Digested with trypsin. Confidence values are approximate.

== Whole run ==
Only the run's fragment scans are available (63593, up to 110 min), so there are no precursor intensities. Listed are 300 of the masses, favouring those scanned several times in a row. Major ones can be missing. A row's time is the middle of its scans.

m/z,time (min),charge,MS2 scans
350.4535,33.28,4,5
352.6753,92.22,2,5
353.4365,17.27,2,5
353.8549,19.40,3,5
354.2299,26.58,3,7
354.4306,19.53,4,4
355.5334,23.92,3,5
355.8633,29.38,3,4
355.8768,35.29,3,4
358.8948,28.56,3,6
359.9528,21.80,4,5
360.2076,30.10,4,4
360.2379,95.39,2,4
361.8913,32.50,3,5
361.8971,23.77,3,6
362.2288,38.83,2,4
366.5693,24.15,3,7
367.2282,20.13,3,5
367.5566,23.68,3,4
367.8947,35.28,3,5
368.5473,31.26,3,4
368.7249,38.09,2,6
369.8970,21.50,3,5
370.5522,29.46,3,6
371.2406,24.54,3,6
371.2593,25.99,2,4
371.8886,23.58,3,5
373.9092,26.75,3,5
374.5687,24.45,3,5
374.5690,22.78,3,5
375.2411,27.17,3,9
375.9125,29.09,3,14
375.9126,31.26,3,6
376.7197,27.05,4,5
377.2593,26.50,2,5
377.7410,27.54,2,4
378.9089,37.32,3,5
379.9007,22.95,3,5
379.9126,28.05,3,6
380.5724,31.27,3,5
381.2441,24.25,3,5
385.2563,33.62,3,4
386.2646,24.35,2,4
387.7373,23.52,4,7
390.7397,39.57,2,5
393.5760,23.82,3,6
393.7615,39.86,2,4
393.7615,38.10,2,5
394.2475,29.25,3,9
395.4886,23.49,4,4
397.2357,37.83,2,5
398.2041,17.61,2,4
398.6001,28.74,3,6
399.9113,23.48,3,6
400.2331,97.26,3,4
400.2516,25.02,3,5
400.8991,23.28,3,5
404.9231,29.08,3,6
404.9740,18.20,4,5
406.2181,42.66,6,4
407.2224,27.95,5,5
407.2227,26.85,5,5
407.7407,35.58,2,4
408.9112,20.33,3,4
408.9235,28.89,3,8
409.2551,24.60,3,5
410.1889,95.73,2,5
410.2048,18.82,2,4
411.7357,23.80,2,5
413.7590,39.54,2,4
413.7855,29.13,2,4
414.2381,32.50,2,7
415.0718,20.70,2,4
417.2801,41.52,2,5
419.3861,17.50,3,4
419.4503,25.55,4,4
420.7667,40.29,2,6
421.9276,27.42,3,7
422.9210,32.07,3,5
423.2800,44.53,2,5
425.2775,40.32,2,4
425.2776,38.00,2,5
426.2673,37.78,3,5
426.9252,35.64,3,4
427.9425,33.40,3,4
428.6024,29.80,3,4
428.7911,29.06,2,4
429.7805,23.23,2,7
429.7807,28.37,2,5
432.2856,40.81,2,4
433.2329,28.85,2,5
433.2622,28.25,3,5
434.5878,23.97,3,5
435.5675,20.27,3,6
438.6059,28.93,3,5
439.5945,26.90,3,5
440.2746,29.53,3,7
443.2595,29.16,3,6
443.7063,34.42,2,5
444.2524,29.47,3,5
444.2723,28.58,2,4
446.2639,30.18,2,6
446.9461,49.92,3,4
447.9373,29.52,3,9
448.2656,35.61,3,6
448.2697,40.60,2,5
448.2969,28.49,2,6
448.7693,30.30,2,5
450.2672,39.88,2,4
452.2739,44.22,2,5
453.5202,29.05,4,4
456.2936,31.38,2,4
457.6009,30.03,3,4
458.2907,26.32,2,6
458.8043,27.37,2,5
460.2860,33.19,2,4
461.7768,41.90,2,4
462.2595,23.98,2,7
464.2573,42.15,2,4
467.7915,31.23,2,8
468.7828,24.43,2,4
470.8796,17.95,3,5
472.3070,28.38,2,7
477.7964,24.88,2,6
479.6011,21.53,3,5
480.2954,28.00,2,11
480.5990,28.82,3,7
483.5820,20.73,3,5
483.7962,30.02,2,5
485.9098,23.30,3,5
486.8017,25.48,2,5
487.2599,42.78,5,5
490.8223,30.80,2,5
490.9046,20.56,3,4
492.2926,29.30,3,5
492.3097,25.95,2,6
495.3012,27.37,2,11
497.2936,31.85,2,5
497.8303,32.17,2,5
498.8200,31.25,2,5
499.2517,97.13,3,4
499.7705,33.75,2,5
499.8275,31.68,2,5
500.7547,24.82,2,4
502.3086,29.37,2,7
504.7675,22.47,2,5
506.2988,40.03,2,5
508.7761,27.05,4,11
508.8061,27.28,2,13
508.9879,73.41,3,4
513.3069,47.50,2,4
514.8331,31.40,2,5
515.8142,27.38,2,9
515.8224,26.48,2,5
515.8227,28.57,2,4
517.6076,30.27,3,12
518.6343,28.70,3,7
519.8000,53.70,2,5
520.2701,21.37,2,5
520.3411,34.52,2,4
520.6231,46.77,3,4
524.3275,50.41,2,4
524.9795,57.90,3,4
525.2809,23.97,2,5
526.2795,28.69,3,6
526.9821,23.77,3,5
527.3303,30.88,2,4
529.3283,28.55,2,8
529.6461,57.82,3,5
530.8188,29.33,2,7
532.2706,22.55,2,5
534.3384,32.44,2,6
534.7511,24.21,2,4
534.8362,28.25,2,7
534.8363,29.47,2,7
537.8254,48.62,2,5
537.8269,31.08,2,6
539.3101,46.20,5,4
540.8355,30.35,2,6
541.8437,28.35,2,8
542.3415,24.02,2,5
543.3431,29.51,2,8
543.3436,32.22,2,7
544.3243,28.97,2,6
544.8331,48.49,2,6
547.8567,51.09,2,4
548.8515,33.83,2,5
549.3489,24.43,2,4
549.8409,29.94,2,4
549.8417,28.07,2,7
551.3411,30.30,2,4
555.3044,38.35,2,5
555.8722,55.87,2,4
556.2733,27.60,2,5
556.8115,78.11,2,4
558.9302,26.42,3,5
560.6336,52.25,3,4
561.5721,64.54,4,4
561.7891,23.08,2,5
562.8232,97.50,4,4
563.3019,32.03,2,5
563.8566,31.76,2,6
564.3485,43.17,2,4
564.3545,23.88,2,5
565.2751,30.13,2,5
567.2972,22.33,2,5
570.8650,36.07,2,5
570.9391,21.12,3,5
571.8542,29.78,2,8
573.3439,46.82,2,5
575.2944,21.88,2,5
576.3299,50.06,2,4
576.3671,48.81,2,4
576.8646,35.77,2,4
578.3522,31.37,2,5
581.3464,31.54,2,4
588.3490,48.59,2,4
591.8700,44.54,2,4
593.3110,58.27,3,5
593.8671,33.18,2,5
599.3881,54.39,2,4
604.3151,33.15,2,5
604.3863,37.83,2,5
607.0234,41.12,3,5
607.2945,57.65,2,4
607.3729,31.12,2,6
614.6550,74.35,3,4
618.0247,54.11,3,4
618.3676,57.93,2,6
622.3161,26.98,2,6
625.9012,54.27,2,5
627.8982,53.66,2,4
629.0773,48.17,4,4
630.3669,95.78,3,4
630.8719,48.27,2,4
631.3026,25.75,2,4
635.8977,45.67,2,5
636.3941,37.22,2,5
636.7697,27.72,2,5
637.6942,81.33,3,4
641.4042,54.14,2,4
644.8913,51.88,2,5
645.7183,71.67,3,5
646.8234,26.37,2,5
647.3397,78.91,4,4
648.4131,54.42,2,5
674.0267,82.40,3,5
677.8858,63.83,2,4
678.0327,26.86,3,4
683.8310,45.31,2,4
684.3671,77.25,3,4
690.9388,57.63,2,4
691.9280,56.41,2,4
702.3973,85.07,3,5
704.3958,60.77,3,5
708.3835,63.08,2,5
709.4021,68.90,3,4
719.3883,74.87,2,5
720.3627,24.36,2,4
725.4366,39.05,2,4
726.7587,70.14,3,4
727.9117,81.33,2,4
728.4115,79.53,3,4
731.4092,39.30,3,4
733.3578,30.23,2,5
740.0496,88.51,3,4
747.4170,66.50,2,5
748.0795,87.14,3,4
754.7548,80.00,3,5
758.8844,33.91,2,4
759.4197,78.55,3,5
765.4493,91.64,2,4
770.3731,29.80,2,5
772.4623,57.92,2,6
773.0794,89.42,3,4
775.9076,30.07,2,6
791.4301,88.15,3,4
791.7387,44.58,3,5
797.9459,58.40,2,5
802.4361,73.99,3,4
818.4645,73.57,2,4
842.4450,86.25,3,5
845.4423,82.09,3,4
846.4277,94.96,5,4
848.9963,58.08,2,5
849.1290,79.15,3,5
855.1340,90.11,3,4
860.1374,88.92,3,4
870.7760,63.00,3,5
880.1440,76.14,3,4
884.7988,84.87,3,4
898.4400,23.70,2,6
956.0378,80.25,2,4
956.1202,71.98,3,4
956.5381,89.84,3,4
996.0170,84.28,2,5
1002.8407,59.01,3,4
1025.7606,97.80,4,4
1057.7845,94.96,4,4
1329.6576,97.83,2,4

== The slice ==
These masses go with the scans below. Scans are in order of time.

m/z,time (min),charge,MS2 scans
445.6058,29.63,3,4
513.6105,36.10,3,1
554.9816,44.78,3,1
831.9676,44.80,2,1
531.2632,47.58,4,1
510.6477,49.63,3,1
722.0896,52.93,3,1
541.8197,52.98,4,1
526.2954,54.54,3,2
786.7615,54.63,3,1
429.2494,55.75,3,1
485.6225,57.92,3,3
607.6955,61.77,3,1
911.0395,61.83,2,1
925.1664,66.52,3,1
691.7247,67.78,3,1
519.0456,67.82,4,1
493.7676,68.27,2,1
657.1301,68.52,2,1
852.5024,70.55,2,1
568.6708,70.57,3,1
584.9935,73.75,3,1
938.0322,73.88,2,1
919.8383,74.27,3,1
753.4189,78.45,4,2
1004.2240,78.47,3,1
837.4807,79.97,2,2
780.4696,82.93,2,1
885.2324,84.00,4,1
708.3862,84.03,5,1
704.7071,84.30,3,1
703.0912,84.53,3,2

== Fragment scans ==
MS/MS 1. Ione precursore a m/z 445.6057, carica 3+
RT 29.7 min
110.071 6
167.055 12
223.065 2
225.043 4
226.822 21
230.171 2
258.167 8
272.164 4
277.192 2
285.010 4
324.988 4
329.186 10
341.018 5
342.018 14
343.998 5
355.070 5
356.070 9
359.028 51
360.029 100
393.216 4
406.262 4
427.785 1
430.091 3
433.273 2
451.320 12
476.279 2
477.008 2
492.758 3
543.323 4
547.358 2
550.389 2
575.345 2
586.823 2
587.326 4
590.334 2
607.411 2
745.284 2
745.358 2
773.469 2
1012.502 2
Candidate: [TMTpro]-THNAGVK[TMTpro] - 90%
Fragment matches:
y1	451.320
y2	550.389
y3	607.411
y4 3+	226.822
b1	406.262
b2	543.323
b2 2+	272.164
b3 2+	329.186
b5 2+	393.216
immonium H	110.071

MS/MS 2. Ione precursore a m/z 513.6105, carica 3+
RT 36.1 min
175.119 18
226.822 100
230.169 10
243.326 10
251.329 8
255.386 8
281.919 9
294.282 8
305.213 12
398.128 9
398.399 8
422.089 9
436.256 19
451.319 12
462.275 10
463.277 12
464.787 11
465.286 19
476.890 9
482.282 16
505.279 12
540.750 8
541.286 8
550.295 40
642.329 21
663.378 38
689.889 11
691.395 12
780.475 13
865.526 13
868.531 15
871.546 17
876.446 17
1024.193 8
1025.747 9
Candidate: [TMTpro]-MNLPHTAHASR - 99%
Fragment matches:
y1	175.119
y5	541.286
y6	642.329
y8	876.446
b1	436.256
b2	550.295
b3	663.378
tag ion	305.213

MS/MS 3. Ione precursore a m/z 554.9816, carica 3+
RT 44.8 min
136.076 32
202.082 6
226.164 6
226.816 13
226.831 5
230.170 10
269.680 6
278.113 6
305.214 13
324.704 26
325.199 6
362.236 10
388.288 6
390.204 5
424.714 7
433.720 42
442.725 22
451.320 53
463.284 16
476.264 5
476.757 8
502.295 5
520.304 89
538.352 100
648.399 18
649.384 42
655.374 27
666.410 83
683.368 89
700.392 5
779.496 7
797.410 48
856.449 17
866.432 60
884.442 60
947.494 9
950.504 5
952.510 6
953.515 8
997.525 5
Candidate: [TMTpro]-GTGYNSIQSK[TMTpro] - 99%
Fragment matches:
y1	451.320
y1 2+	226.164
y2	538.352
y2 2+	269.680
y3	666.410
y4	779.496
b1	362.236
b2	463.284
b3	520.304
b4	683.368
b5	797.410
b6	884.442
b7	997.525
y3-H2O	648.399
y3-NH3	649.384
y3-H2O 2+	324.704
y3-NH3 2+	325.199
b3-H2O	502.295
b6-H2O	866.432
a4	655.374
a6	856.449
internal-NS	202.082
internal-YN	278.113
immonium Y	136.076
tag ion	305.214

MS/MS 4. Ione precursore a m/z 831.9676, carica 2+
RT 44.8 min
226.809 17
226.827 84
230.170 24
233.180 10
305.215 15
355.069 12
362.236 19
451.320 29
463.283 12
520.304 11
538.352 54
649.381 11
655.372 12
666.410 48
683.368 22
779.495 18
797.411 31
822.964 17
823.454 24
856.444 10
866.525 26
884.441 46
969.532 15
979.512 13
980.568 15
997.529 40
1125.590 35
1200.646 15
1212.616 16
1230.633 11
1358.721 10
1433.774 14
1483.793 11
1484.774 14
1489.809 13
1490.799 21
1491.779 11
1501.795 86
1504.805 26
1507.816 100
Same neutral mass as scan 3, at another charge and at about the same time. The peaks in common include that scan's b4, b5, b6, b7, y1, y2, y3 and y4.
Candidate: [TMTpro]-GTGYNSIQSK[TMTpro] - 99%
Fragment matches:
y1	451.320
y2	538.352
y3	666.410
y4	779.495
y5	866.525
y6	980.568
y8	1200.646
b1	362.236
b2	463.283
b3	520.304
b4	683.368
b5	797.411
b6	884.441
b7	997.529
b8	1125.590
b9	1212.616
y3-NH3	649.381
b7-H2O	979.512
a4	655.372
a6	856.444
a7	969.532
parent-H2O 2+	822.964
parent-NH3 2+	823.454
tag ion	305.215

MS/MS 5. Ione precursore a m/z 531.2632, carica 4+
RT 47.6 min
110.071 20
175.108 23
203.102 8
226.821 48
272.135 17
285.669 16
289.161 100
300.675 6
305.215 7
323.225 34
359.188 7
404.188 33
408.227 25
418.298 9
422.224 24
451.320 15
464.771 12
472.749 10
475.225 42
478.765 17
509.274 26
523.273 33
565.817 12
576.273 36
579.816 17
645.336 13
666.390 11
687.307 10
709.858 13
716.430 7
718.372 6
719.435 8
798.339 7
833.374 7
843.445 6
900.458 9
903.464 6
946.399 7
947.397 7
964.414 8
Candidate: [TMTpro]-TTGWSAHIMEQTADNR - 99%
Fragment matches:
y2	289.161
y3	404.188
y4	475.225
y5	576.273
y7	833.374
y8	964.414
b7 2+	523.273
b8 2+	579.816
b9 2+	645.336
b10 2+	709.858
y2-NH3	272.135
y6-NH3	687.307
y8-H2O	946.399
y8-NH3	947.397
immonium H	110.071
tag ion	305.215

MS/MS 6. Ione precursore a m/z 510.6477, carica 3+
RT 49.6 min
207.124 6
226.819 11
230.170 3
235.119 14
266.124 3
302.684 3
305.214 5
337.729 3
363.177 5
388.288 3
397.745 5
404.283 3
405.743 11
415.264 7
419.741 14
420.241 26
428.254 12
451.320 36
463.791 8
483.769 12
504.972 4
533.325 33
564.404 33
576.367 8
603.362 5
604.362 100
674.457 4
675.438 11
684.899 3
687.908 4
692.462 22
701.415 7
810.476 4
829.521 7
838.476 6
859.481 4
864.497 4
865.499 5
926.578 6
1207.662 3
Candidate: [TMTpro]-DLAPHQLK[TMTpro] - 99%
Fragment matches:
y1	451.320
y2	564.404
y3	692.462
y4	829.521
y4 2+	415.264
y5	926.578
y5 2+	463.791
b1	420.241
b2	533.325
b3	604.362
b4	701.415
b5	838.476
b5 2+	419.741
b6 2+	483.769
y3-NH3	675.438
a3	576.367
a5	810.476
parent-NH3 3+	504.972
internal-PH-CO	207.124
internal-PH	235.119
internal-HQ	266.124
internal-PHQ	363.177
tag ion	305.214

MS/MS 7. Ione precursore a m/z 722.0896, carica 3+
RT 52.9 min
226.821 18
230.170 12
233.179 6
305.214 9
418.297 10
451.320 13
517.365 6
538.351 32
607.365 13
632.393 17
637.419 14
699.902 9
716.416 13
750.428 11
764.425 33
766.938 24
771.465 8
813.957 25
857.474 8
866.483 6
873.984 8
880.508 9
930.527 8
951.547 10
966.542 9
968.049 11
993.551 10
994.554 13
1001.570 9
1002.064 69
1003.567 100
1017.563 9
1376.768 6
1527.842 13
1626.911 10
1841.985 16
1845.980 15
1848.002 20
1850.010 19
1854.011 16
Candidate: [TMTpro]-LVDRPTVQANEVSK[TMTpro] - 99%
Fragment matches:
y1	451.320
y2	538.351
y3	637.419
y5	880.508
y6	951.547
y10	1376.768
y11 2+	766.938
y13 2+	873.984
b1	418.297
b2	517.365
b3	632.393
b8 2+	607.365
b10 2+	699.902
b11	1527.842
b11 2+	764.425
b12	1626.911
b12 2+	813.957
b13 2+	857.474
b4-NH3	771.465
parent-NH3 3+	716.416
tag ion	305.214

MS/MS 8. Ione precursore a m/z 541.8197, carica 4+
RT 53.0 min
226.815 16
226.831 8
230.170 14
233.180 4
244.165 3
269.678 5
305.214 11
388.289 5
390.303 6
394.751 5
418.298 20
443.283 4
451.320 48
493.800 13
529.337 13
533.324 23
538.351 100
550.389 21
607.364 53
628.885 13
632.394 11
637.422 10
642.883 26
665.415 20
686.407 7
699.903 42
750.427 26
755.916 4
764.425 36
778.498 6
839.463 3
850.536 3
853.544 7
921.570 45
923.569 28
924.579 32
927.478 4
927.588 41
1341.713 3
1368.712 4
The same neutral mass as scan 7, at another charge and at about the same time. Shared peaks include that scan's b1, b3, b8 2+, b10 2+, b11 2+, y1, y2 and y3.
Candidate: [TMTpro]-LVDRPTVQANEVSK[TMTpro] - 98%
Fragment matches:
y1	451.320
y2	538.351
y2 2+	269.678
y3	637.422
b1	418.298
b3	632.394
b4 2+	394.751
b6 2+	493.800
b8 2+	607.364
b9 2+	642.883
b10 2+	699.903
b11 2+	764.425
b11-NH3 2+	755.916
a1	390.303
tag ion	305.214

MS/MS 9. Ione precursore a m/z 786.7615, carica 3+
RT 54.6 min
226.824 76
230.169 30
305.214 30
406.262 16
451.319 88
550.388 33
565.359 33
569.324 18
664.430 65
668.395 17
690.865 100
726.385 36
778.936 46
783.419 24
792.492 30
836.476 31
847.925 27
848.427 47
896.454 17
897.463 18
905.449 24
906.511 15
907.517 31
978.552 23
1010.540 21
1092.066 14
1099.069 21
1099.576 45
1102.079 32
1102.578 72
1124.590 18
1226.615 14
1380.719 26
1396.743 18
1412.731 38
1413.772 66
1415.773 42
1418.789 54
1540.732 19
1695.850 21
Candidate: [TMTpro]-AGRPMIYTADAAGN[Deamidated]NVK[TMTpro] - 90%
Fragment matches:
y1	451.319
y2	550.388
y3	664.430
y5	836.476
y6	907.517
y7	978.552
b10	1380.719
b10 2+	690.865
b11 2+	726.385
b14 2+	847.925
tag ion	305.214
b14 2+ M+1	848.427

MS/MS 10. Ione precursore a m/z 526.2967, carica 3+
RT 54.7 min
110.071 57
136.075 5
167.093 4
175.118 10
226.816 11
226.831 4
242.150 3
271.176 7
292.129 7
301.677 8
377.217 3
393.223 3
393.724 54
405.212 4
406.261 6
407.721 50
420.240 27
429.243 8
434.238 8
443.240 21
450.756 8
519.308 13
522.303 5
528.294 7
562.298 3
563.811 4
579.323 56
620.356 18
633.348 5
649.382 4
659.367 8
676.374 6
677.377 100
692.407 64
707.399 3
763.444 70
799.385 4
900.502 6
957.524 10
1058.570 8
Candidate: [TMTpro]-DVTGHAIGAYIR - 99%
Fragment matches:
y1	175.118
y4	522.303
y5	579.323
y6	692.407
y7	763.444
y8	900.502
y8 2+	450.756
y9	957.524
y10	1058.570
b1	420.240
b2	519.308
b3	620.356
b4	677.377
b5 2+	407.721
b6 2+	443.240
b8 2+	528.294
b9 2+	563.811
y2-NH3	271.176
y3-NH3	434.238
y5-NH3	562.298
b4-H2O	659.367
a4	649.382
internal-AIG	242.150
internal-GAY	292.129
internal-IGAY	405.212
immonium H	110.071
immonium Y	136.075

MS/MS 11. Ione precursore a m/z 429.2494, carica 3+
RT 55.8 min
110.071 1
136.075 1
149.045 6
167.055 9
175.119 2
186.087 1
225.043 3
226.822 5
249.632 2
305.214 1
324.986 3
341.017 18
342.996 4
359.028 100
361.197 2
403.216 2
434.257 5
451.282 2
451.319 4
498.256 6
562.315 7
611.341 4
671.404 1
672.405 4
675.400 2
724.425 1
Candidate: [TMTpro]-EQIIHWR - 99%
Fragment matches:
y1	175.119
y2	361.197
y3	498.256
y3 2+	249.632
y4	611.341
y5	724.425
b1	434.257
b2	562.315
b3	675.400
immonium H	110.071
tag ion	305.214

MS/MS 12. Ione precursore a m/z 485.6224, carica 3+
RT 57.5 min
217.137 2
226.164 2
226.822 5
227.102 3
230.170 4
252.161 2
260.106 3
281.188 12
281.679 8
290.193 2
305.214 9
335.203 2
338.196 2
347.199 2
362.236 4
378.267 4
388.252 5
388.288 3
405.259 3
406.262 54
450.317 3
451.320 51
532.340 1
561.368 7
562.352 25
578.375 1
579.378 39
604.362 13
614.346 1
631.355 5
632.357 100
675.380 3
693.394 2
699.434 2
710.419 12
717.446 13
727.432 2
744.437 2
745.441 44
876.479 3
Candidate: [TMTpro]-TPELMQK[TMTpro] - 99%
Fragment matches:
y1	451.320
y1 2+	226.164
y2	579.378
y2 2+	290.193
y3	710.419
b1	406.262
b3	632.357
b4	745.441
b5	876.479
y2-H2O	561.368
y2-NH3	562.352
y2-NH3 2+	281.679
y3-NH3	693.394
y3-NH3 2+	347.199
b3-H2O	614.346
b4-H2O	727.432
a1	378.267
a3	604.362
a4	717.446
internal-PE	227.102
internal-MQ	260.106
tag ion	305.214

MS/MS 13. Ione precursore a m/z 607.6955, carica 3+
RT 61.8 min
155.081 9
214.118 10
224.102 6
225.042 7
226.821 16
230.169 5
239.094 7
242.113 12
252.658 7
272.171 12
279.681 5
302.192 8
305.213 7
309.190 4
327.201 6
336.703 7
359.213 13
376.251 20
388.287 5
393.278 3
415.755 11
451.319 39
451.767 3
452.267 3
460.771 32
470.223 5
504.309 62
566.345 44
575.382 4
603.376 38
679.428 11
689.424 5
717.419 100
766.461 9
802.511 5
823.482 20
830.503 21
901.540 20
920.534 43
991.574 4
Candidate: [TMTpro]-AQVNIAPGSLDK[TMTpro] - 99%
Fragment matches:
y1	451.319
y2	566.345
y3	679.428
y4	766.461
y5	823.482
y6	920.534
y6 2+	460.771
y7	991.574
b1	376.251
b2	504.309
b3	603.376
b4	717.419
b5	830.503
b6	901.540
y6-H2O 2+	451.767
a3	575.382
a4	689.424
a5	802.511
internal-PG	155.081
internal-VN	214.118
internal-PGS-H2O	224.102
internal-PGS	242.113
internal-VNI	327.201
internal-PGSLD	470.223
tag ion	305.213

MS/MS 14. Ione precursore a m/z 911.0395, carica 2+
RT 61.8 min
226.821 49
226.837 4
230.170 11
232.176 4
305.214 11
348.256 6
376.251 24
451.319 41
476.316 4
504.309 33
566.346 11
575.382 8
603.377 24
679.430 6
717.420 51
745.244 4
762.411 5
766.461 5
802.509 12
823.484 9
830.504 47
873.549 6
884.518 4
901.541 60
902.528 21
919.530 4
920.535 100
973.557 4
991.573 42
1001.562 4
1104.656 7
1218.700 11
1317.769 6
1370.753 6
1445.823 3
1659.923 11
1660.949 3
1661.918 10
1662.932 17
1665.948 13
Same neutral mass as scan 13, in a different charge state and at about the same time. The peaks in common include that scan's b6, y1, y2, y3, y4, y5, y6 and y7.
Candidate: [TMTpro]-AQVNIAPGSLDK[TMTpro] - 99%
Fragment matches:
y1	451.319
y2	566.346
y3	679.430
y4	766.461
y5	823.484
y6	920.535
y7	991.573
y8	1104.656
y9	1218.700
y10	1317.769
y11	1445.823
b1	376.251
b2	504.309
b3	603.377
b4	717.420
b5	830.504
b6	901.541
b11	1370.753
y7-H2O	973.557
b6-NH3	884.518
a1	348.256
a2	476.316
a3	575.382
a5	802.509
a6	873.549
parent-NH3 2+	902.528
tag ion	305.214

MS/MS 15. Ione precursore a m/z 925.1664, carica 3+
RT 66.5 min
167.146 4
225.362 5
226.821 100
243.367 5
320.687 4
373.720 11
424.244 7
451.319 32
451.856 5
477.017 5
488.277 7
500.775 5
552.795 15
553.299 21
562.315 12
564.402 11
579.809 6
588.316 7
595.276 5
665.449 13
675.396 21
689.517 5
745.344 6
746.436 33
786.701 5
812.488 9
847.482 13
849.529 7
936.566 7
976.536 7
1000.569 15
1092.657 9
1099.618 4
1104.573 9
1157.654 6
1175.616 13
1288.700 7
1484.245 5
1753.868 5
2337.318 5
Candidate: [TMTpro]-AEGLATQEALNQSGVSTM[Oxidation]TLK[TMTpro] - 99%
Fragment matches:
y1	451.319
y2	564.402
y3	665.449
y4	812.488
y6	1000.569
y7	1099.618
b3	562.315
b4	675.396
b5	746.436
b6	847.482
b8	1104.573
b9	1175.616
b10	1288.700
y5-CH4SO	849.529
y6-CH4SO	936.566
y8-CH4SO	1092.657

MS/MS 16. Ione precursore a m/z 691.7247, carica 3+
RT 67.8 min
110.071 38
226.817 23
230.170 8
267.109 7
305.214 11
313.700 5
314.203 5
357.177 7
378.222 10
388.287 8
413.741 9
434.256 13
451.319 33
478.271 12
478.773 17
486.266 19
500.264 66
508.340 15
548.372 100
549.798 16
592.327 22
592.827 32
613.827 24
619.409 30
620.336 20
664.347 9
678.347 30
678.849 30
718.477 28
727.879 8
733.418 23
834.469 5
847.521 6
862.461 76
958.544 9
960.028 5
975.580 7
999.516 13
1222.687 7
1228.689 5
Candidate: [TMTpro]-EWIEHVQEVAPK[TMTpro] - 99%
Fragment matches:
y1	451.319
y2	548.372
y3	619.409
y4	718.477
y5	847.521
y6	975.580
b1	434.256
b2	620.336
b3	733.418
b4	862.461
b5	999.516
b5 2+	500.264
b6 2+	549.798
b7 2+	613.827
b8 2+	678.347
b9 2+	727.879
y6-NH3	958.544
a4	834.469
internal-EH	267.109
internal-VQE	357.177
immonium H	110.071
tag ion	305.214
b8 2+ M+1	678.849

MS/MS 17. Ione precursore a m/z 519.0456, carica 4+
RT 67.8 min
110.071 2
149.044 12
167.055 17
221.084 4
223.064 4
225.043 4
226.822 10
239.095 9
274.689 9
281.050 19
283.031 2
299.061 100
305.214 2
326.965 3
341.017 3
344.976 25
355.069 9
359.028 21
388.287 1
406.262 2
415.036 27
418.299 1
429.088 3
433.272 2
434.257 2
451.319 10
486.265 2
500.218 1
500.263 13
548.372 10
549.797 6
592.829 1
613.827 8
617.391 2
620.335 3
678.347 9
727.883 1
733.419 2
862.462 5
The same neutral mass as scan 16, in a different charge state and at about the same time. Recurring here: scan 16's b4, b5 2+, b6 2+, b7 2+, b8 2+, b9 2+, y1 and y2.
Candidate: [TMTpro]-EWIEHVQEVAPK[TMTpro] - 99%
Fragment matches:
y1	451.319
y2	548.372
y2 2+	274.689
b1	434.257
b2	620.335
b3	733.419
b4	862.462
b5 2+	500.263
b6 2+	549.797
b7 2+	613.827
b8 2+	678.347
b9 2+	727.883
a1	406.262
immonium H	110.071
tag ion	305.214

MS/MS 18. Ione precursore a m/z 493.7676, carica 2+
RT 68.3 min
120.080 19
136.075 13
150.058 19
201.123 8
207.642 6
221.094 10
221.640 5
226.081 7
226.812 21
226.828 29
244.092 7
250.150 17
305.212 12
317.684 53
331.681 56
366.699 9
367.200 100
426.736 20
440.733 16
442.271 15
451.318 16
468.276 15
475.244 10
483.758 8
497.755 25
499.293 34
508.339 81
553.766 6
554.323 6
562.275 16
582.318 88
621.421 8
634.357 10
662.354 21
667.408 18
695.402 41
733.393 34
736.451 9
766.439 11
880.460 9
Candidate: unidentified
Seems to contain ions of: [TMTpro]-HGYAFNELDLGK[TMTpro]/4 at m/z 493.78, with y1 451.318, b2 499.293, y2 508.339, y3 621.421, b3 662.354, b4 733.393, y4 736.451, b5 880.460

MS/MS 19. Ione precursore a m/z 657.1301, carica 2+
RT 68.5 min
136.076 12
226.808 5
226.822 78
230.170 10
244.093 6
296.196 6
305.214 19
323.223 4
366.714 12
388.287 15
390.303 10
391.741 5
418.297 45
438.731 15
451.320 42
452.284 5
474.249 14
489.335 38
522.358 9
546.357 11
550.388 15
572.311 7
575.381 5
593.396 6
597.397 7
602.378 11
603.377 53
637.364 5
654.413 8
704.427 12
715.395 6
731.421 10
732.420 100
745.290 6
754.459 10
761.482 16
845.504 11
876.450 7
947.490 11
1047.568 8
Candidate: not identified

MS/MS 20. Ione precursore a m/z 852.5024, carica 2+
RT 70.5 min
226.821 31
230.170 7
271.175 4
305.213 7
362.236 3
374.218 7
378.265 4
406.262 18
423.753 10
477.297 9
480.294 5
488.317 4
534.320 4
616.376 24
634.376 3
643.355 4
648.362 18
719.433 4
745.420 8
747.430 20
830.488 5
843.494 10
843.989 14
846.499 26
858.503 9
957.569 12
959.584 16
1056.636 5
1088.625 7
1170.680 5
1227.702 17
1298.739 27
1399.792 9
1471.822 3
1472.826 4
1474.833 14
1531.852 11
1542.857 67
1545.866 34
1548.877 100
Candidate: [TMTpro]-TAGNVVIEQSLLR - 99%
Fragment matches:
y4	488.317
y5	616.376
y6	745.420
y7	858.503
y8	957.569
y9	1056.636
y10	1170.680
y11	1227.702
y12	1298.739
b1	406.262
b2	477.297
b3	534.320
b4	648.362
b5	747.430
b6	846.499
b7	959.584
b8	1088.625
y2-NH3	271.175
a1	378.265
a5	719.433
parent-H2O 2+	843.494
parent-NH3 2+	843.989
tag ion	305.213

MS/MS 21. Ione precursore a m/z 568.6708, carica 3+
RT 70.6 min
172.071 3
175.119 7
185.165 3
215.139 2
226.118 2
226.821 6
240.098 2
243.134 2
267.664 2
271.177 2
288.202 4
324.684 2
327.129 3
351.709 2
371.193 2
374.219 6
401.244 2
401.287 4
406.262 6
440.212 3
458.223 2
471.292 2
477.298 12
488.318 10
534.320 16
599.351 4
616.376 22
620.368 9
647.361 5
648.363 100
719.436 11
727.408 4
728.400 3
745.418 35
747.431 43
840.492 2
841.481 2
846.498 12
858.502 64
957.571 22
Same neutral mass as scan 20, in a different charge state and at about the same time. Recurring here: scan 20's b4, b5, b6, y4, y5, y6, y7 and y8.
Candidate: [TMTpro]-TAGNVVIEQSLLR - 99%
Fragment matches:
y1	175.119
y2	288.202
y3	401.287
y4	488.318
y5	616.376
y6	745.418
y7	858.502
y8	957.571
b1	406.262
b2	477.298
b3	534.320
b4	648.363
b5	747.431
b6	846.498
y2-NH3	271.177
y4-NH3	471.292
y5-NH3	599.351
y6-H2O	727.408
y7-H2O	840.492
y7-NH3	841.481
a4	620.368
a5	719.436
internal-GN	172.071
internal-IE-CO	215.139
internal-IE	243.134
internal-IEQ	371.193
internal-IEQS	458.223

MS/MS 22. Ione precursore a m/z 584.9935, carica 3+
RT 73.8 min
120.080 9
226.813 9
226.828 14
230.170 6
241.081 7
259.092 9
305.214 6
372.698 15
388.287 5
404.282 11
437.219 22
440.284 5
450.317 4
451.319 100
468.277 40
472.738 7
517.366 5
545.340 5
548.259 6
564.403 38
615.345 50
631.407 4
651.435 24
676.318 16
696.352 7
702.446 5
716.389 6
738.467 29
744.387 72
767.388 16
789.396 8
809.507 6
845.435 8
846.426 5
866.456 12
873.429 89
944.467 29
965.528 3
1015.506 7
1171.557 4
Candidate: [TMTpro]-YFEEAASSLK[TMTpro] - 99%
Fragment matches:
y1	451.319
y2	564.403
y3	651.435
y4	738.467
y5	809.507
b1	468.277
b2	615.345
b3	744.387
b4	873.429
b5	944.467
b6	1015.506
b8-H2O	1171.557
a1	440.284
a3	716.389
a4	845.435
internal-EE-H2O	241.081
internal-EE	259.092
immonium F	120.080
tag ion	305.214

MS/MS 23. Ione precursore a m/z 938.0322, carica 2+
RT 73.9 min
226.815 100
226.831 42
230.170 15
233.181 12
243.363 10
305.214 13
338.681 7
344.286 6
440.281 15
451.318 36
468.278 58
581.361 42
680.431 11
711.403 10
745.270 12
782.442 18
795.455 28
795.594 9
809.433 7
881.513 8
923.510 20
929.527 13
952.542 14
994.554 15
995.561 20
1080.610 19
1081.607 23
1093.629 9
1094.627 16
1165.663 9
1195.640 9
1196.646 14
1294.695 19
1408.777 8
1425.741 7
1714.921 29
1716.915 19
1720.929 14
Candidate: [TMTpro]-YIVDGAAVAEMK[TMTpro] - 99%
Fragment matches:
y1	451.318
y3	711.403
y4	782.442
y5	881.513
y6	952.542
y8	1080.610
y9	1195.640
y10	1294.695
b1	468.278
b2	581.361
b3	680.431
b4	795.455
b6	923.510
b7	994.554
b8	1093.629
a1	440.281
parent-NH3 2+	929.527
tag ion	305.214
y8 M+1	1081.607
y9 M+1	1196.646

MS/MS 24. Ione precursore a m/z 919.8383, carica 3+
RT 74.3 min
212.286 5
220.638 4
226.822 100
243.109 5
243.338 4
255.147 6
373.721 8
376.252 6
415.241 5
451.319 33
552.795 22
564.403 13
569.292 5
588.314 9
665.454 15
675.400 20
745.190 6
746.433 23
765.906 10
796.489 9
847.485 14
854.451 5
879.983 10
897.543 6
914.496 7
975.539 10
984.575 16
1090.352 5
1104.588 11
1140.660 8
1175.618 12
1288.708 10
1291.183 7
Against scan 15, the neutral mass is about 15.98 Da lighter. Recurring here: that scan's b5, b6, b8, b9, b10, y1, y2 and y3. Moved by the same mass: scan 15's y4 to 796.489, y6 to 984.575.
Candidate: [TMTpro]-AEGLATQEALNQSGVSTMTLK[TMTpro] - 99%
Fragment matches:
y1	451.319
y2	564.403
y3	665.454
y4	796.489
y5	897.543
y6	984.575
y8	1140.660
b1	376.252
b4	675.400
b5	746.433
b6	847.485
b7	975.539
b8	1104.588
b9	1175.618
b10	1288.708
internal-NQ	243.109

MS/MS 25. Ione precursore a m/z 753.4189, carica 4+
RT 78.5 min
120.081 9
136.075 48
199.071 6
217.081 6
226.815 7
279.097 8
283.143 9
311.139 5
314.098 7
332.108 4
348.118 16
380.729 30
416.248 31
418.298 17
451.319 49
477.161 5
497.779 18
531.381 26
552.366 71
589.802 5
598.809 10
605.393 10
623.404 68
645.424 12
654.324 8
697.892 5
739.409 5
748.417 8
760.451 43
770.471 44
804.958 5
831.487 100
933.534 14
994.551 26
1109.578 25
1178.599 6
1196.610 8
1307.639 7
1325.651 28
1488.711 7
Candidate: [TMTpro]-GIK[TMTpro]DGDAETLYSLSPEQFK[TMTpro] - 60%
Fragment matches:
y1	451.319
b8 2+	697.892
b9 2+	748.417
b10 2+	804.958
b9-H2O 2+	739.409
immonium F	120.081
immonium Y	136.075
Probable second peptide in the scan: [TMTpro]-LINDAYDSEYFATK[TMTpro]/3 at m/z 753.40, with b2 531.381, y2 552.366, y3 623.404, b3 645.424, b4 760.451, y4 770.471, b5 831.487, y5 933.534, b6 994.551, b7 1109.578, b8 1196.610, b9 1325.651, b10 1488.711

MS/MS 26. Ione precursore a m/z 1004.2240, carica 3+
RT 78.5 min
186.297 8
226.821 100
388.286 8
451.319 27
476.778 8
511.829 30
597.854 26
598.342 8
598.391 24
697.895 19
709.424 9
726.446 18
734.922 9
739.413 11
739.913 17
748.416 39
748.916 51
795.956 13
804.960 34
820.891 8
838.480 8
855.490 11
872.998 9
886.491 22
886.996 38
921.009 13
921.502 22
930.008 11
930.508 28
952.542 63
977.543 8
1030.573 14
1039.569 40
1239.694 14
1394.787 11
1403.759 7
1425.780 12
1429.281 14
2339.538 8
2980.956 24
Candidate: [TMTpro]-GIK[TMTpro]DGDAETLYSLSPEQFK[TMTpro] - 99%
Fragment matches:
y1	451.319
y2	598.391
y3	726.446
y4	855.490
y5	952.542
y5 2+	476.778
y6	1039.569
y8	1239.694
b4 2+	511.829
b6 2+	597.854
b8	1394.787
b8 2+	697.895
b9 2+	748.416
b10 2+	804.960
b11 2+	886.491
b12 2+	930.008
y3-NH3	709.424
b9-H2O 2+	739.413
b9-NH3 2+	739.913
b10-H2O 2+	795.956
b12-H2O 2+	921.009
b12-NH3 2+	921.502
b13-H2O 2+	977.543
b9 2+ M+1	748.916
b11 2+ M+1	886.996

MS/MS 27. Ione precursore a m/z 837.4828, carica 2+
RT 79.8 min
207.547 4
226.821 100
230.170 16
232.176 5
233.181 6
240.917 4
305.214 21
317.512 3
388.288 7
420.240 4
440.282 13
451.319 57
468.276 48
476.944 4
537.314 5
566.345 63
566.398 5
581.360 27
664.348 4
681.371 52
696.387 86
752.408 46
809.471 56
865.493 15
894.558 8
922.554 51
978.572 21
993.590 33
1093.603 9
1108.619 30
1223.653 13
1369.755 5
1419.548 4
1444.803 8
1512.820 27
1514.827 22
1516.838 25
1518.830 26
Candidate: [TMTpro]-YLDLIAN[Deamidated]DK[TMTpro] - 99%
Fragment matches:
y1	451.319
y2	566.345
y3	681.371
y4	752.408
y5	865.493
y6	978.572
y7	1093.603
b1	468.276
b2	581.360
b3	696.387
b4	809.471
b5	922.554
b6	993.590
b7	1108.619
b8	1223.653
y3-NH3	664.348
a1	440.282
a5	894.558
tag ion	305.214

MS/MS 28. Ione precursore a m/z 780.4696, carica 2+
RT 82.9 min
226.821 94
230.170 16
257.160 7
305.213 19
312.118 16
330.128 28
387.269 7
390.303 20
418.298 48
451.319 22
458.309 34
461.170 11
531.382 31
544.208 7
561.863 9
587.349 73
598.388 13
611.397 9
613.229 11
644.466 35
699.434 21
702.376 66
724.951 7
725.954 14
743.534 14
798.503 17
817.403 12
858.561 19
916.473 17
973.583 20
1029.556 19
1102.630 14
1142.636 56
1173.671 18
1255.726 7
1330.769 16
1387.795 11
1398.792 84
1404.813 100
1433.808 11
Candidate: [TMTpro]-ILIVDDEALVR - 99%
Fragment matches:
y3	387.269
y4	458.309
y5	587.349
y6	702.376
y7	817.403
y8	916.473
y9	1029.556
y10	1142.636
b1	418.298
b2	531.382
b3	644.466
b4	743.534
b5	858.561
b6	973.583
b7	1102.630
b8	1173.671
y2-NH3	257.160
a1	390.303
internal-VDD	330.128
tag ion	305.213

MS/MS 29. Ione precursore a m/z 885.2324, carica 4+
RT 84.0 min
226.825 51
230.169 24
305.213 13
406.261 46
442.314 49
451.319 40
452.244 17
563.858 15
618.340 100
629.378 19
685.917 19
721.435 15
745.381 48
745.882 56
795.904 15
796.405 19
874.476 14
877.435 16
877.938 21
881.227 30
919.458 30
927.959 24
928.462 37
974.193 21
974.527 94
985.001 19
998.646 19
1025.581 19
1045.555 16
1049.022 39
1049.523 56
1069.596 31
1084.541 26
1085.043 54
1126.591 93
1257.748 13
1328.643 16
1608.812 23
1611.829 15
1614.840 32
Candidate: [TMTpro]-TPDERFPGAVDTYTIEALMQDK[TMTpro]K[TMTpro] - 99%
Fragment matches:
y1	451.319
y2 2+	442.314
y3	998.646
y4 2+	563.858
y5	1257.748
y5 2+	629.378
y6 2+	685.917
y7 2+	721.435
y20 3+	974.193
b1	406.261
b3	618.340
b5 2+	452.244
b11 2+	745.381
b12 2+	795.904
b13 2+	877.435
b14 2+	927.959
b16 2+	1049.022
b17 2+	1084.541
tag ion	305.213
b11 2+ M+1	745.882
b12 2+ M+1	796.405
b13 2+ M+1	877.938
b14 2+ M+1	928.462
b16 2+ M+1	1049.523
b17 2+ M+1	1085.043

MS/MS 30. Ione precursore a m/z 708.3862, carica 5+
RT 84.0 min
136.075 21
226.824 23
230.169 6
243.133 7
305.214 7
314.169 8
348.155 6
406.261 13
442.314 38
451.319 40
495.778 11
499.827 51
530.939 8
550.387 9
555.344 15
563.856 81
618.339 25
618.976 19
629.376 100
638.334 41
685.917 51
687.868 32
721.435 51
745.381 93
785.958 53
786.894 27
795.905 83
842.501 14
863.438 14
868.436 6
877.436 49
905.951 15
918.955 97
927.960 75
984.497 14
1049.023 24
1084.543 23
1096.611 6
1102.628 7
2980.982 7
The same neutral mass as scan 29, at another charge and at about the same time. Recurring here: that scan's b16 2+, b17 2+, y1, y2 2+, y4 2+, y5 2+, y6 2+ and y7 2+.
Candidate: [TMTpro]-TPDERFPGAVDTYTIEALMQDK[TMTpro]K[TMTpro] - 99%
Fragment matches:
y1	451.319
y2 2+	442.314
y3 2+	499.827
y4 2+	563.856
y5 2+	629.376
y6 2+	685.917
y7 2+	721.435
y8 2+	785.958
y9 2+	842.501
b1	406.261
b3	618.339
b9 2+	638.334
b10 2+	687.868
b11 2+	745.381
b12 2+	795.905
b13 2+	877.436
b14 2+	927.960
b15 2+	984.497
b16 2+	1049.023
b17 2+	1084.543
y4-NH3 2+	555.344
b12-H2O 2+	786.894
b13-H2O 2+	868.436
b14-H2O 2+	918.955
internal-IE	243.133
internal-IEA	314.169
immonium Y	136.075
tag ion	305.214

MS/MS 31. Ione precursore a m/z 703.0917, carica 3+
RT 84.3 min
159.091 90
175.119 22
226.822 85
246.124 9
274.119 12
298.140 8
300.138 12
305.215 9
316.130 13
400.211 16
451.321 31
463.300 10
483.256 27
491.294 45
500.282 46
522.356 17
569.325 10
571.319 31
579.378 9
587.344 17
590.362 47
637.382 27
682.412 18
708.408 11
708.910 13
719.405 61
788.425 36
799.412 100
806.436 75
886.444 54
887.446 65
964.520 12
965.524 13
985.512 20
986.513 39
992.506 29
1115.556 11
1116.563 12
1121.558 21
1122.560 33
Candidate: [TMTpro]-ERLDELLIEIQK[TMTpro] - 90%
Fragment matches:
y1	451.321
y2	579.378
b2	590.362
b7 2+	587.344
b9 2+	708.408
tag ion	305.215
b9 2+ M+1	708.910
Probable second peptide in the scan: [TMTpro]-WVESWEVSPMAPVER/3 at m/z 702.69, with y1 175.119, y4 500.282, y5 571.319, b3 719.405, y7 799.412, b4 806.436, y8 886.444, y9 985.512, b6 1121.558

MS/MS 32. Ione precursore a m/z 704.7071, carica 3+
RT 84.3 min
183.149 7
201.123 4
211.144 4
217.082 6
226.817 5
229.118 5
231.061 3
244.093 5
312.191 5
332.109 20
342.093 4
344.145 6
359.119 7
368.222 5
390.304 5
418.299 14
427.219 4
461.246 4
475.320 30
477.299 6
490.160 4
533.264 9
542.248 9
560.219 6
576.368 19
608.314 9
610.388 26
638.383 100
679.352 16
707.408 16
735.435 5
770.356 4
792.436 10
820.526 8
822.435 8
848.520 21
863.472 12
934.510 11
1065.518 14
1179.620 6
Candidate: [TMTpro]-ATVMDQDLAAIAFAQSR - 98%
Fragment matches:
y4	461.246
y5	608.314
y6	679.352
y7	792.436
y8	863.472
y9	934.510
b2	477.299
b3	576.368
b4	707.408
b5	822.435
b7	1065.518
internal-DQD	359.119
internal-MDQD	490.160

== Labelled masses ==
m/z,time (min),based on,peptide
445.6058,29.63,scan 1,[TMTpro]-THNAGVK[TMTpro]
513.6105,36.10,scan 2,[TMTpro]-MNLPHTAHASR
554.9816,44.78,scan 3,[TMTpro]-GTGYNSIQSK[TMTpro]
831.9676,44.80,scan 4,[TMTpro]-GTGYNSIQSK[TMTpro]
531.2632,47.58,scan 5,[TMTpro]-TTGWSAHIMEQTADNR
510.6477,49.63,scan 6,[TMTpro]-DLAPHQLK[TMTpro]
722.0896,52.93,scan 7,[TMTpro]-LVDRPTVQANEVSK[TMTpro]
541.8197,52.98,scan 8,[TMTpro]-LVDRPTVQANEVSK[TMTpro]
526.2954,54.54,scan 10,[TMTpro]-DVTGHAIGAYIR
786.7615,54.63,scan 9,[TMTpro]-AGRPMIYTADAAGN[Deamidated]NVK[TMTpro]
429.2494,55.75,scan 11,[TMTpro]-EQIIHWR
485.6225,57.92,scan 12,[TMTpro]-TPELMQK[TMTpro]
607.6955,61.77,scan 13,[TMTpro]-AQVNIAPGSLDK[TMTpro]
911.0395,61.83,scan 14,[TMTpro]-AQVNIAPGSLDK[TMTpro]
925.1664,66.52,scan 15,[TMTpro]-AEGLATQEALNQSGVSTM[Oxidation]TLK[TMTpro]
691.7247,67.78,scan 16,[TMTpro]-EWIEHVQEVAPK[TMTpro]
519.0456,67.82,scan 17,[TMTpro]-EWIEHVQEVAPK[TMTpro]
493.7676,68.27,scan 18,no label
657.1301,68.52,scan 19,no label
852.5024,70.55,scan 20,[TMTpro]-TAGNVVIEQSLLR
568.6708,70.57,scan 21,[TMTpro]-TAGNVVIEQSLLR
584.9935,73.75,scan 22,[TMTpro]-YFEEAASSLK[TMTpro]
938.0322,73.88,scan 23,[TMTpro]-YIVDGAAVAEMK[TMTpro]
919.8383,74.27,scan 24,[TMTpro]-AEGLATQEALNQSGVSTMTLK[TMTpro]
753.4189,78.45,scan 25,[TMTpro]-GIK[TMTpro]DGDAETLYSLSPEQFK[TMTpro] (uncertain)
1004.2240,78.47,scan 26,[TMTpro]-GIK[TMTpro]DGDAETLYSLSPEQFK[TMTpro]
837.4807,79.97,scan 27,[TMTpro]-YLDLIAN[Deamidated]DK[TMTpro]
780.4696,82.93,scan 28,[TMTpro]-ILIVDDEALVR
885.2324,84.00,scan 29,[TMTpro]-TPDERFPGAVDTYTIEALMQDK[TMTpro]K[TMTpro]
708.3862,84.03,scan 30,[TMTpro]-TPDERFPGAVDTYTIEALMQDK[TMTpro]K[TMTpro]
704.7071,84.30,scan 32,[TMTpro]-ATVMDQDLAAIAFAQSR
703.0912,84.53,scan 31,[TMTpro]-ERLDELLIEIQK[TMTpro]